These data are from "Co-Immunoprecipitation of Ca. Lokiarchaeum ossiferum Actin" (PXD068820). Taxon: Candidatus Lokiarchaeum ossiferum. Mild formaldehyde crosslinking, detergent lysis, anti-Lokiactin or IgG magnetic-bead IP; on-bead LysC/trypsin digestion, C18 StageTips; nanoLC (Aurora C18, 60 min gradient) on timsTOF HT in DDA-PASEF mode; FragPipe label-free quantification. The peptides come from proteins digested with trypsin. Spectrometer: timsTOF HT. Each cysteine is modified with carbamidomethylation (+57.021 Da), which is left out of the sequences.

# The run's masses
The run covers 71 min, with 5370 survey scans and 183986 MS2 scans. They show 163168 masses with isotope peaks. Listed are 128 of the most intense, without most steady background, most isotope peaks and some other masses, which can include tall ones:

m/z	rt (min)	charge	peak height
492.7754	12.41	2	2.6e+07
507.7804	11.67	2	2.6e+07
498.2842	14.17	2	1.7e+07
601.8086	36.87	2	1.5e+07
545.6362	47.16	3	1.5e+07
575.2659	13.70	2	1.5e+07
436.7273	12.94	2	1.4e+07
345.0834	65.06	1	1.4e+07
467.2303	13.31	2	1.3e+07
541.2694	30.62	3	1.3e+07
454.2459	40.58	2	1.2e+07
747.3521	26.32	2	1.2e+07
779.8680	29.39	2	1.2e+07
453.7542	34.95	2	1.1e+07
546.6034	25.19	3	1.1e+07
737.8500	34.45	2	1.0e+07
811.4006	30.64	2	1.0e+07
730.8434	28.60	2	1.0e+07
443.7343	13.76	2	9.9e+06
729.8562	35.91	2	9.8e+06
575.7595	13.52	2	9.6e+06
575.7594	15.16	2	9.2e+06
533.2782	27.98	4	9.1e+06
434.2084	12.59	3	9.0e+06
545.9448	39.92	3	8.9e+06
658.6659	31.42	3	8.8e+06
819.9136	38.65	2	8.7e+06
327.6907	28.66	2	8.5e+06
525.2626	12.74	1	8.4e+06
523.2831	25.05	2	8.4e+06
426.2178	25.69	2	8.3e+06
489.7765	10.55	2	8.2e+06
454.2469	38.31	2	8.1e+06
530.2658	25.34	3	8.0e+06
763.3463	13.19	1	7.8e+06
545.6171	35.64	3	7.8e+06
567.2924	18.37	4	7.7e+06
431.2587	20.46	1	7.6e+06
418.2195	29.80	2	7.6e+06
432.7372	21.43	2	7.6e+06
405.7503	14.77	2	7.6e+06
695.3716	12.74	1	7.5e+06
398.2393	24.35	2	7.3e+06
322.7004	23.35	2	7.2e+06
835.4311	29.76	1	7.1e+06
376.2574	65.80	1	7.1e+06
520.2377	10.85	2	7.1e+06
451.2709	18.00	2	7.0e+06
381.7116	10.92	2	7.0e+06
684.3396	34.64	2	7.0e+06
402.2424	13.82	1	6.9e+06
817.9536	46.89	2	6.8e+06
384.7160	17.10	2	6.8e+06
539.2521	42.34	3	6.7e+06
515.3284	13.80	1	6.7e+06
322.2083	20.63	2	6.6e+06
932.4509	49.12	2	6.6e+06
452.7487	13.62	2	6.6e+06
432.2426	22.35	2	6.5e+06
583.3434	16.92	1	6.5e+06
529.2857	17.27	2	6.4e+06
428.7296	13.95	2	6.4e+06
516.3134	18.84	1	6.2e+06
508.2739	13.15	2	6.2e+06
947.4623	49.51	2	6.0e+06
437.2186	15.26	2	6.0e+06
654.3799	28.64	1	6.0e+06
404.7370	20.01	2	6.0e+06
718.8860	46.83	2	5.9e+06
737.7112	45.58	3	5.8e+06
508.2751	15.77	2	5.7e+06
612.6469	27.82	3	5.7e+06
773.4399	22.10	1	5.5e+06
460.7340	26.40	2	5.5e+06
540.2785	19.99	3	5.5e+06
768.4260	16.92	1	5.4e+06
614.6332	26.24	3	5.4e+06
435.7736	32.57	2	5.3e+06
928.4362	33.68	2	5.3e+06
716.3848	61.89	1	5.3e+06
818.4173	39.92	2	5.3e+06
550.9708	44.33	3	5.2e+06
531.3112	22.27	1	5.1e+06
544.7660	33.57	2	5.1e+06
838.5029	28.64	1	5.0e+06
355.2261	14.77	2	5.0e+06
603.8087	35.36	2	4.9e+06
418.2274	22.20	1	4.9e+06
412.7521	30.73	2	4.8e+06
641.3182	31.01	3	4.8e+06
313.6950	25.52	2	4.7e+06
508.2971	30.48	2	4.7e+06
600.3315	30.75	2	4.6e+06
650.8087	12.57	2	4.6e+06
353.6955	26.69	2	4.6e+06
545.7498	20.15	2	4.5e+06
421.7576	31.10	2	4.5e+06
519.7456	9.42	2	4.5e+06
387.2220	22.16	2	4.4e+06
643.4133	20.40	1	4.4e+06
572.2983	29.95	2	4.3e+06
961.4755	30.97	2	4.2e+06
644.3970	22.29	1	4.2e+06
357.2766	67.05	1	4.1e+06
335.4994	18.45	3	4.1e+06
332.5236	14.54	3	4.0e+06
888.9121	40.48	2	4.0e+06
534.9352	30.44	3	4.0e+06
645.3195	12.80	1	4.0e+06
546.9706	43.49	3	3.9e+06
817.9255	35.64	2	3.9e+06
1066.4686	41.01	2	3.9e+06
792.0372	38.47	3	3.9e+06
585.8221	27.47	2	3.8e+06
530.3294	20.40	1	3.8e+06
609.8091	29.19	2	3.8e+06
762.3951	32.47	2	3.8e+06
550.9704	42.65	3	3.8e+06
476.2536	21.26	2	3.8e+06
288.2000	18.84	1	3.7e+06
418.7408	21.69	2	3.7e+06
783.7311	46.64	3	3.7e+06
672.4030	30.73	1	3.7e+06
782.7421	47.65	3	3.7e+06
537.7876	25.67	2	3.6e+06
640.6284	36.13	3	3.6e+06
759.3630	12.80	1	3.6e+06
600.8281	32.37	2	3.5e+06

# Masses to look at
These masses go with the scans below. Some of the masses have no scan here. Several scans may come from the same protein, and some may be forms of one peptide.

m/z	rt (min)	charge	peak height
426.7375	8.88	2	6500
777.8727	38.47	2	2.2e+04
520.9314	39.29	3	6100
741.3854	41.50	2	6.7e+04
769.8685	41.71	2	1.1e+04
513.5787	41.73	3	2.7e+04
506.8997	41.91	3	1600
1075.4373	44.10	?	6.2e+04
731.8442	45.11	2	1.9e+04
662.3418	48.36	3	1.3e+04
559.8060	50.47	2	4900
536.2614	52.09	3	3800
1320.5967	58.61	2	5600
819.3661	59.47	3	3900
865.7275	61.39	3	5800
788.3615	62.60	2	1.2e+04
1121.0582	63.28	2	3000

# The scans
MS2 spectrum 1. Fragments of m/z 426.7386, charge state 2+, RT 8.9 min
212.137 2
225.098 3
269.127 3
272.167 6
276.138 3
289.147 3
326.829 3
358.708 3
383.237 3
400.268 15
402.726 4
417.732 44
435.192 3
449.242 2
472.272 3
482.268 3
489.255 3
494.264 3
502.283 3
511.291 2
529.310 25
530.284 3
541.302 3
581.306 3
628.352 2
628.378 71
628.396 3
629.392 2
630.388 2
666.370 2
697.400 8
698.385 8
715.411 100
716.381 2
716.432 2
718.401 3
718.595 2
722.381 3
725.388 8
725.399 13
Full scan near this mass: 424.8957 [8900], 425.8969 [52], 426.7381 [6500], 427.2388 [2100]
Fragment matches:
ion	m/z
y3	400.27
y4	529.31
y5	628.38
y6	715.41
b2	225.10
b5	581.31
y3-NH3	383.24
y6-H2O	697.40
y6-NH3	698.39
precursor-H2O++	417.73
Top hit: HSVEKPR
P(correct): 99%
Runners-up: nothing close
Protein: Acetate--CoA ligase (NEF87_005086, A0ABY6HZQ2)

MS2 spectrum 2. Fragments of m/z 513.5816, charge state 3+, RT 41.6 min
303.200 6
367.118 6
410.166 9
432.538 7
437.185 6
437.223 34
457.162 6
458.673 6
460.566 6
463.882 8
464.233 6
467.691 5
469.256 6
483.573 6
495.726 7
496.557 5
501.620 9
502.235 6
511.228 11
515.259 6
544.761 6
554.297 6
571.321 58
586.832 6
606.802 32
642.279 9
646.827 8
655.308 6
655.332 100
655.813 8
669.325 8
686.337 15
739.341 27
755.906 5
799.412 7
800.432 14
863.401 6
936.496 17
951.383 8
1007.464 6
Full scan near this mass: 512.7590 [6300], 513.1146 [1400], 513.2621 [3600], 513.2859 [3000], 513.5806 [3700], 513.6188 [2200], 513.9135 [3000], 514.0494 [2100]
Fragment matches:
ion	m/z
y3	303.20
y6	571.32
y7	686.34
y9	936.50
y11++	606.80
y12++	655.33
y12+++	437.22
y6-NH3	554.30
y7-NH3	669.33
y12-NH3++	646.83
b8-NH3	951.38
int. PFEH	511.23
int. PFEHLD	739.34
Top hit: DNPFEHLDPNGVGK
P(correct): 90%
Runners-up: nothing close
Protein: pyruvate, phosphate dikinase (NEF87_001511, A0ABY6HRP1)

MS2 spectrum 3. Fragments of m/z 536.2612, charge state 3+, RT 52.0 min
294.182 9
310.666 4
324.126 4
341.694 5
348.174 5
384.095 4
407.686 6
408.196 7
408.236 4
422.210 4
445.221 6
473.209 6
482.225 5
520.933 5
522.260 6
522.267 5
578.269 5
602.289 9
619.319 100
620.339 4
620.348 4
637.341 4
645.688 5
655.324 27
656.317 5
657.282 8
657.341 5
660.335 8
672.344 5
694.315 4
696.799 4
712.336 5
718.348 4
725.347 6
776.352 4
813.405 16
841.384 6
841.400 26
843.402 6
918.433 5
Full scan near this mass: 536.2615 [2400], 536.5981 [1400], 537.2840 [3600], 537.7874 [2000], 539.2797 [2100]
Fragment matches:
ion	m/z
y2	294.18
y4	522.27
y5	619.32
b6	655.32
b7	841.40
y5-NH3	602.29
a7	813.41
Top hit: AIFHADWFPNNFK
P(correct): 90%
Runners-up: nothing close
Protein: Glycoside hydrolase family 38 central domain-containing protein (NEF87_001227, A0ABY6HN65)

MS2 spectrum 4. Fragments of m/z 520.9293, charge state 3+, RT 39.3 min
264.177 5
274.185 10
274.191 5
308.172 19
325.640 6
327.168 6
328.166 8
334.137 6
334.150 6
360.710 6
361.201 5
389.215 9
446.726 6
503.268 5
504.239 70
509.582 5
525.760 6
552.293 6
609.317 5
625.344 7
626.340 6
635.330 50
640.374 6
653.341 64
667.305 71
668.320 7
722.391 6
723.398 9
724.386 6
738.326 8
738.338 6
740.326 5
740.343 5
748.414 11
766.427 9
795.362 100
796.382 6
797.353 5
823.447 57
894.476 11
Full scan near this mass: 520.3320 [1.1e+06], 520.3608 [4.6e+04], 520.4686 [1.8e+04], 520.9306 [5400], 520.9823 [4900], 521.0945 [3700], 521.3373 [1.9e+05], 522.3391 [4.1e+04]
Fragment matches:
ion	m/z
y2	274.19
y3	389.22
y4	504.24
y5	667.31
y5++	334.15
y6	738.34
y7	795.36
b3	308.17
b5	552.29
b6	653.34
b6++	327.17
b7	766.43
b8	823.45
b9	894.48
y5-NH3++	325.64
b6-H2O	635.33
b7-H2O	748.41
a6	625.34
Top hit: VAHPFTIGAYDDVR
P(correct): 99%
Runners-up: nothing close
Protein: Metal-dependent carboxypeptidase (NEF87_003064, A0ABY6HTE0)

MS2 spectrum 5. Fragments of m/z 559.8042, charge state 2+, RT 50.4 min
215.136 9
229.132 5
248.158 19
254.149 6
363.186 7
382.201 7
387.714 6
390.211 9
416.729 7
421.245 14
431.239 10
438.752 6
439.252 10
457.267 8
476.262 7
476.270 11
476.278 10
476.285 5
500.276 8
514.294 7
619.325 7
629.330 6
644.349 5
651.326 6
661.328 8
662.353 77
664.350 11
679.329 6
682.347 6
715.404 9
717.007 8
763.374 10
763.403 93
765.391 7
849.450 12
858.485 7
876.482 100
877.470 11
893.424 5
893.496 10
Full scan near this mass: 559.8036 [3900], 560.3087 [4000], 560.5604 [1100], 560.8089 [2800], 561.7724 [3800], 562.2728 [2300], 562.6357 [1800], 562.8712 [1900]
Fragment matches:
ion	m/z
y2	248.16
y3	363.19
y4	476.27
y5	662.35
y6	763.40
y6++	382.20
y7	876.48
y7++	438.75
b4	457.27
y5-H2O	644.35
y7-H2O	858.49
b4-H2O	439.25
a2	215.14
Top hit: EILTWLDTK
P(correct): 90%
Runners-up: nothing close
Protein: Metal-dependent carboxypeptidase (NEF87_003064, A0ABY6HTE0)

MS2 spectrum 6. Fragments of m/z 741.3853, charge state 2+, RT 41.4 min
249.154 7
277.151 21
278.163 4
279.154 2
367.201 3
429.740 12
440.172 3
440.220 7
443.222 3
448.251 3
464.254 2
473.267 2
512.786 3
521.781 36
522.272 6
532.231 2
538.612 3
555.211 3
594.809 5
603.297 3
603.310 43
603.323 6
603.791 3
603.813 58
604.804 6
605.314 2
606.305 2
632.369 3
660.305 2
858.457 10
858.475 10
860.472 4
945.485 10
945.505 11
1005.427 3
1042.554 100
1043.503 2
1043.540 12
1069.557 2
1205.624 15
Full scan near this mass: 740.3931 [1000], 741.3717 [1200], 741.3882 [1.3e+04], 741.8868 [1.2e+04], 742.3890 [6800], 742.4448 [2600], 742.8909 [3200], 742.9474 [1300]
Fragment matches:
ion	m/z
y4	448.25
y6	632.37
y8	858.48
y8++	429.74
y9	945.51
y10	1042.55
y10++	521.78
y11	1205.62
y11++	603.31
b2	277.15
b3	440.22
y9-H2O++	464.25
y11-NH3++	594.81
b8-H2O	945.49
y11++ isotope	603.81
Top hit: LYYPSPELATTAR
P(correct): 99%
Runners-up: nothing close
Protein: Acetate--CoA ligase (NEF87_005086, A0ABY6HZQ2)

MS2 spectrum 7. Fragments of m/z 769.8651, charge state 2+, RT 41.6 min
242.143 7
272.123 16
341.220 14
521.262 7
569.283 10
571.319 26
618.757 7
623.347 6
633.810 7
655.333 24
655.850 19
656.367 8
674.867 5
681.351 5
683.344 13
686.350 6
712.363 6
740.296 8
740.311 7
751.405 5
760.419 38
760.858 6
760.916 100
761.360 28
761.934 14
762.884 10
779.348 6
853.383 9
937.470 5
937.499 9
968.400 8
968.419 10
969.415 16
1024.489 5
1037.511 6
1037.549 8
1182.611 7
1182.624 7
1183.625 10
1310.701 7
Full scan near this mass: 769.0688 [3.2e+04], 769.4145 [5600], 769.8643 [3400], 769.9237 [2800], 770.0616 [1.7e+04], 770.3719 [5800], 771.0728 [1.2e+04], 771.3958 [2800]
The same neutral mass as scan 2, in a different charge state and at about the same time. Recurring here: that scan's y6, y7 and y12++.
Fragment matches:
ion	m/z
y6	571.32
y7	686.35
y12++	655.33
y13++	712.36
b6	740.30
b7	853.38
b8	968.42
b11++	618.76
precursor-H2O++	760.86
precursor-NH3++	761.36
Top hit: DNPFEHLDPNGVGK
P(correct): 90%
Runners-up: nothing close
Protein: pyruvate, phosphate dikinase (NEF87_001511, A0ABY6HRP1)

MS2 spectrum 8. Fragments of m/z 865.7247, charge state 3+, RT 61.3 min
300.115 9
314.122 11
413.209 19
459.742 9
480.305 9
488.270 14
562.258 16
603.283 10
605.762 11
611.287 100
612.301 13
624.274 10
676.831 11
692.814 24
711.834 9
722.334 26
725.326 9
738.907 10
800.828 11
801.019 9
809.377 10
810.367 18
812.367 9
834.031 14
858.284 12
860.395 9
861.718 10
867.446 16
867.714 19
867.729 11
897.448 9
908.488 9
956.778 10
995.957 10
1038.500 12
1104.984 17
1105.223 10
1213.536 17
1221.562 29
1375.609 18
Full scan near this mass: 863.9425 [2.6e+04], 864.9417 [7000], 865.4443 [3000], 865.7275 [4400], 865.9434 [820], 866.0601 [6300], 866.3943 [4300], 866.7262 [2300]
Fragment matches: no ion series assigned
Top hit: none found

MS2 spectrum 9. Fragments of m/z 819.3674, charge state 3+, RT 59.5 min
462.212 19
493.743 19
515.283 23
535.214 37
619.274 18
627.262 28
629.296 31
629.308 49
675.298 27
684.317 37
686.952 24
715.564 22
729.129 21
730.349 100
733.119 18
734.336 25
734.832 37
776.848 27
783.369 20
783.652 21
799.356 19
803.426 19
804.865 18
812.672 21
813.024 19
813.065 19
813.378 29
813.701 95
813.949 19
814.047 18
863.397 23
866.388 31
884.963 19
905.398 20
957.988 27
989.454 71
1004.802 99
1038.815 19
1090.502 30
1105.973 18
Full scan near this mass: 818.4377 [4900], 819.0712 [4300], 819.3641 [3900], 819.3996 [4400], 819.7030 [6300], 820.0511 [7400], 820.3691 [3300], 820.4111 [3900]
Fragment matches:
ion	m/z
y5	629.31
y6	730.35
y8	989.45
y9	1090.50
b7	866.39
b8++	462.21
b11++	627.26
b13++	734.34
b8-H2O	905.40
b12-NH3++	675.30
precursor-H2O+++	813.38
precursor-NH3+++	813.70
b13++ isotope	734.83
Top hit: HAEFFSFGTNDLTQMTYGFSR
P(correct): 90%
Runners-up: nothing close
Protein: pyruvate, phosphate dikinase (NEF87_001511, A0ABY6HRP1)

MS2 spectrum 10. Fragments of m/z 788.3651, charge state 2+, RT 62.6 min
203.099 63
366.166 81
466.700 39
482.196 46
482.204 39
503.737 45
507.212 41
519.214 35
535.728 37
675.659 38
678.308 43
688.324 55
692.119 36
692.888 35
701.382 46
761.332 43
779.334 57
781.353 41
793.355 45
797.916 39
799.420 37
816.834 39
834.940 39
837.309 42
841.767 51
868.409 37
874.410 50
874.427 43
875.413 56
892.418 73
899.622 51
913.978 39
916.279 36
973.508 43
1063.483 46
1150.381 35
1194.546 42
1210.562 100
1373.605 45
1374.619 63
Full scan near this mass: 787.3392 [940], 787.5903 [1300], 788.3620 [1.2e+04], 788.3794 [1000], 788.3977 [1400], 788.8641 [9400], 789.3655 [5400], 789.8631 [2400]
Fragment matches:
ion	m/z
y2	203.10
y3	366.17
b7	779.33
b8	892.42
b10	1063.48
b11	1210.56
b12	1373.61
b7-H2O	761.33
b8-H2O	874.41
int. NGFY	482.20
b12 isotope	1374.62
Top hit: SVSLTCMINGFYPS
P(correct): 75%
Runners-up: nothing close

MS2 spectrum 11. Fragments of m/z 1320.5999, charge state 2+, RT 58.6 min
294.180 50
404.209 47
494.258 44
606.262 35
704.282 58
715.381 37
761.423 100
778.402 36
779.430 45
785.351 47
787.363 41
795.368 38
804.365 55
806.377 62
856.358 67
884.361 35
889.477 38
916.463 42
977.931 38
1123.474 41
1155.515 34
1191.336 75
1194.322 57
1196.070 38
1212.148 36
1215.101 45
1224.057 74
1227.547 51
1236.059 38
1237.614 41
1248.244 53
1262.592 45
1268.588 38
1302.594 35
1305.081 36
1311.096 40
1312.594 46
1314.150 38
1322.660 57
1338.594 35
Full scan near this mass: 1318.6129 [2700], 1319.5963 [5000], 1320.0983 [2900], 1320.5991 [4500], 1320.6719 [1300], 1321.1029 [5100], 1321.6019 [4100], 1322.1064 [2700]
Fragment matches:
ion	m/z
y2	294.18
y4	494.26
y7	761.42
y8	889.48
b7	916.46
b6-H2O	785.35
Top hit: FYYLTDLGEECSLCQPVAAEFK
P(correct): 60%
Runners-up: nothing close
Protein: Glycoside hydrolase family 38 central domain-containing protein (NEF87_001227, A0ABY6HN65), if the peptide is right

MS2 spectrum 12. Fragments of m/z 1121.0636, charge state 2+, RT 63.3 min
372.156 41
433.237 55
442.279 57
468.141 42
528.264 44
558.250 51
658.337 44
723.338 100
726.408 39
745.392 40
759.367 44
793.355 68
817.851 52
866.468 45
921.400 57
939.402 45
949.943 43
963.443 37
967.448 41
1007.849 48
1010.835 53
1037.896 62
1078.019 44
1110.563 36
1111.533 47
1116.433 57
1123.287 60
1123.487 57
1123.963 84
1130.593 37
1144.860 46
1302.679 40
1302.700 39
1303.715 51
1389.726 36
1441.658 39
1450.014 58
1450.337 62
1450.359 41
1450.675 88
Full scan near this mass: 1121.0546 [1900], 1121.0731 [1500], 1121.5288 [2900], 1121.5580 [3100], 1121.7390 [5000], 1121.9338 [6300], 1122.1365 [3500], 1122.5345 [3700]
Fragment matches:
ion	m/z
y4	442.28
y6	658.34
y12	1302.70
y13	1389.73
b6	723.34
b8	939.40
b10	1123.49
b5-H2O	558.25
b8-H2O	921.40
Top hit: IAFEDFESPSLFVTSEGIPR
P(correct): 90%
Runners-up: nothing close
Protein: Glycoside hydrolase family 38 central domain-containing protein (NEF87_001227, A0ABY6HN65)

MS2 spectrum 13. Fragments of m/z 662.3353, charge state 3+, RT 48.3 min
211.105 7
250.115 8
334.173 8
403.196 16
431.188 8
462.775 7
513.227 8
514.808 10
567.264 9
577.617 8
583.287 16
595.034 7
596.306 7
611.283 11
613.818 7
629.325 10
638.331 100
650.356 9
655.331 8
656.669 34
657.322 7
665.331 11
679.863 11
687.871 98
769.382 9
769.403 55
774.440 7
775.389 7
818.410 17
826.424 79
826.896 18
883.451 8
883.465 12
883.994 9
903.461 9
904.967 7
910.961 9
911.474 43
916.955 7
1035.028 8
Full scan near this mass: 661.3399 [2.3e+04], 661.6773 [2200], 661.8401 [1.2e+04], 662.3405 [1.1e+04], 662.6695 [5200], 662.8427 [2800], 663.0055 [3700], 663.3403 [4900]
Fragment matches:
ion	m/z
y9++	514.81
y11++	638.33
y12++	687.87
y13++	769.40
y14++	826.42
y16++	911.47
b3	334.17
b5	611.28
y8-NH3++	462.78
y11-H2O++	629.33
b4-NH3	431.19
a5	583.29
precursor-NH3+++	656.67
Top hit: YGLNYVSCSPFRVPVAR
P(correct): 90%
Runners-up: nothing close
Protein: pyruvate, phosphate dikinase (NEF87_001511, A0ABY6HRP1)

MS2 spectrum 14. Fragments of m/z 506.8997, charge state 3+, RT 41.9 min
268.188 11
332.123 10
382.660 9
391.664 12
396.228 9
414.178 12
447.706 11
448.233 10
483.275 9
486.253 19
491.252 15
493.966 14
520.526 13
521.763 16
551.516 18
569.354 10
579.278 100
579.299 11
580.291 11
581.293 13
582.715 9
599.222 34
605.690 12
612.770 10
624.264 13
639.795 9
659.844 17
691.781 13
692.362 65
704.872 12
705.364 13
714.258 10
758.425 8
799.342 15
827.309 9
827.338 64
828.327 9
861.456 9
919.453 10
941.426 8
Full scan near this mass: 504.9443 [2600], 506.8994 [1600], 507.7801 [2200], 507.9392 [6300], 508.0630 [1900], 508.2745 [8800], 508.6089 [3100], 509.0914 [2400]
Fragment matches:
ion	m/z
y4	448.23
y5	579.28
y6	692.36
b5	599.22
b6	714.26
b7	827.34
b7++	414.18
a7	799.34
Top hit: SNHEMDLLMEATK
P(correct): 90%
Runners-up: nothing close
Protein: Xaa-Pro dipeptidase (NEF87_004723, A0ABY6HYH3)

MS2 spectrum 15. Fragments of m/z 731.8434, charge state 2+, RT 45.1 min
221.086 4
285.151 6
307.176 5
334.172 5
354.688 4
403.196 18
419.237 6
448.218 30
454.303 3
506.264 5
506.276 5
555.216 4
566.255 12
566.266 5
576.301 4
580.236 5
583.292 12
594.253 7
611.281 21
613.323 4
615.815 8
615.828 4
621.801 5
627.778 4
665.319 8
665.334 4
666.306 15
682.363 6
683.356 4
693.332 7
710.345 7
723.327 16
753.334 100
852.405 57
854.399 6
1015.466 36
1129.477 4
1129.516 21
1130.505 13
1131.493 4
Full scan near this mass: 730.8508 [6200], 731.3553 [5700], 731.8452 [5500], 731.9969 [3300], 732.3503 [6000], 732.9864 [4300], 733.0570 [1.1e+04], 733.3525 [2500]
Fragment matches:
ion	m/z
y3	419.24
y4	506.28
y5	666.31
y6	753.33
y7	852.41
y8	1015.47
y9	1129.52
y10++	621.80
b3	334.17
b4	448.22
b5	611.28
b6	710.35
b5-NH3	594.25
b6-NH3	693.33
precursor-NH3++	723.33
Top hit: YGLNYVSCSPFR
P(correct): 99%
Runners-up: nothing close
Protein: pyruvate, phosphate dikinase (NEF87_001511, A0ABY6HRP1)

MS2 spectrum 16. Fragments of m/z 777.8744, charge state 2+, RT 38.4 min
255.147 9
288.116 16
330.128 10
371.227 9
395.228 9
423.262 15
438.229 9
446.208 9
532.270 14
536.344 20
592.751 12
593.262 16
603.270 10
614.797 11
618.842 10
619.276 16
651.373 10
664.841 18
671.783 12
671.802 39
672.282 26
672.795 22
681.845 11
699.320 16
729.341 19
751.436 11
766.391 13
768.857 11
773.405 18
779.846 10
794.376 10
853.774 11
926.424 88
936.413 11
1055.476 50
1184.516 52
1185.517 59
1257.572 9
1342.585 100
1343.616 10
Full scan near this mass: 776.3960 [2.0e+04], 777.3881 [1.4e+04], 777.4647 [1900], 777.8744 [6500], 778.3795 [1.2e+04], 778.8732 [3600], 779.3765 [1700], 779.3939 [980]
Fragment matches:
ion	m/z
y3	423.26
y4	536.34
y5	651.37
y6	766.39
y7	926.42
y8	1055.48
y9	1184.52
y9++	592.75
y11	1342.59
y11++	671.80
b4	371.23
y10-H2O++	619.28
precursor-H2O++	768.86
int. AEE	330.13
y9 isotope	1185.52
Top hit: VISAEECDDLYIK
P(correct): 99%
Runners-up: nothing close
Protein: 50S ribosomal protein L18Ae (NEF87_001166, A0ABY6HQP1)

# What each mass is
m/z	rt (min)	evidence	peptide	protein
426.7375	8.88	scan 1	HSVEKPR	Acetate--CoA ligase (A0ABY6HZQ2)
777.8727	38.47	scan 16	VISAEECDDLYIK	50S ribosomal protein L18Ae (A0ABY6HQP1)
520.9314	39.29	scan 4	VAHPFTIGAYDDVR	Metal-dependent carboxypeptidase (A0ABY6HTE0)
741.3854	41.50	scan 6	LYYPSPELATTAR	Acetate--CoA ligase (A0ABY6HZQ2)
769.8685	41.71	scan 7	DNPFEHLDPNGVGK	pyruvate, phosphate dikinase (A0ABY6HRP1)
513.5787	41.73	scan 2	DNPFEHLDPNGVGK	pyruvate, phosphate dikinase (A0ABY6HRP1)
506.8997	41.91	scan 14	SNHEMDLLMEATK	Xaa-Pro dipeptidase (A0ABY6HYH3)
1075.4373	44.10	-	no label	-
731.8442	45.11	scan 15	YGLNYVSCSPFR	pyruvate, phosphate dikinase (A0ABY6HRP1)
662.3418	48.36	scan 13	YGLNYVSCSPFRVPVAR	pyruvate, phosphate dikinase (A0ABY6HRP1)
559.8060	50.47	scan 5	EILTWLDTK	Metal-dependent carboxypeptidase (A0ABY6HTE0)
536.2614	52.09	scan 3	AIFHADWFPNNFK	Glycoside hydrolase family 38 central domain-containing protein (A0ABY6HN65)
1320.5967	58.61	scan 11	FYYLTDLGEECSLCQPVAAEFK (uncertain)	Glycoside hydrolase family 38 central domain-containing protein (A0ABY6HN65), if the peptide is right
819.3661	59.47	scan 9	HAEFFSFGTNDLTQMTYGFSR	pyruvate, phosphate dikinase (A0ABY6HRP1)
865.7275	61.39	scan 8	no label	-
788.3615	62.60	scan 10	SVSLTCMINGFYPS (uncertain)	-
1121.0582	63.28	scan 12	IAFEDFESPSLFVTSEGIPR	Glycoside hydrolase family 38 central domain-containing protein (A0ABY6HN65)

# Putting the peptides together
- Scans 1 and 6: 2 peptides of Acetate--CoA ligase (NEF87_005086, A0ABY6HZQ2). These scans cover residues 11-23 and 36-42 of its 672 residues.
- Scans 2, 7, 9, 13 and 15: 4 peptides of pyruvate, phosphate dikinase (NEF87_001511, A0ABY6HRP1). These scans cover residues 771-791, 813-826 and 863-879 of its 894 residues.
- Scans 3 and 12: 2 peptides of Glycoside hydrolase family 38 central domain-containing protein (NEF87_001227, A0ABY6HN65). These scans cover residues 107-119 and 553-572 of its 964 residues. Scan 11 may belong here too.
- Scans 4 and 5: 2 peptides of Metal-dependent carboxypeptidase (NEF87_003064, A0ABY6HTE0). These scans cover residues 230-243 and 448-456 of its 497 residues.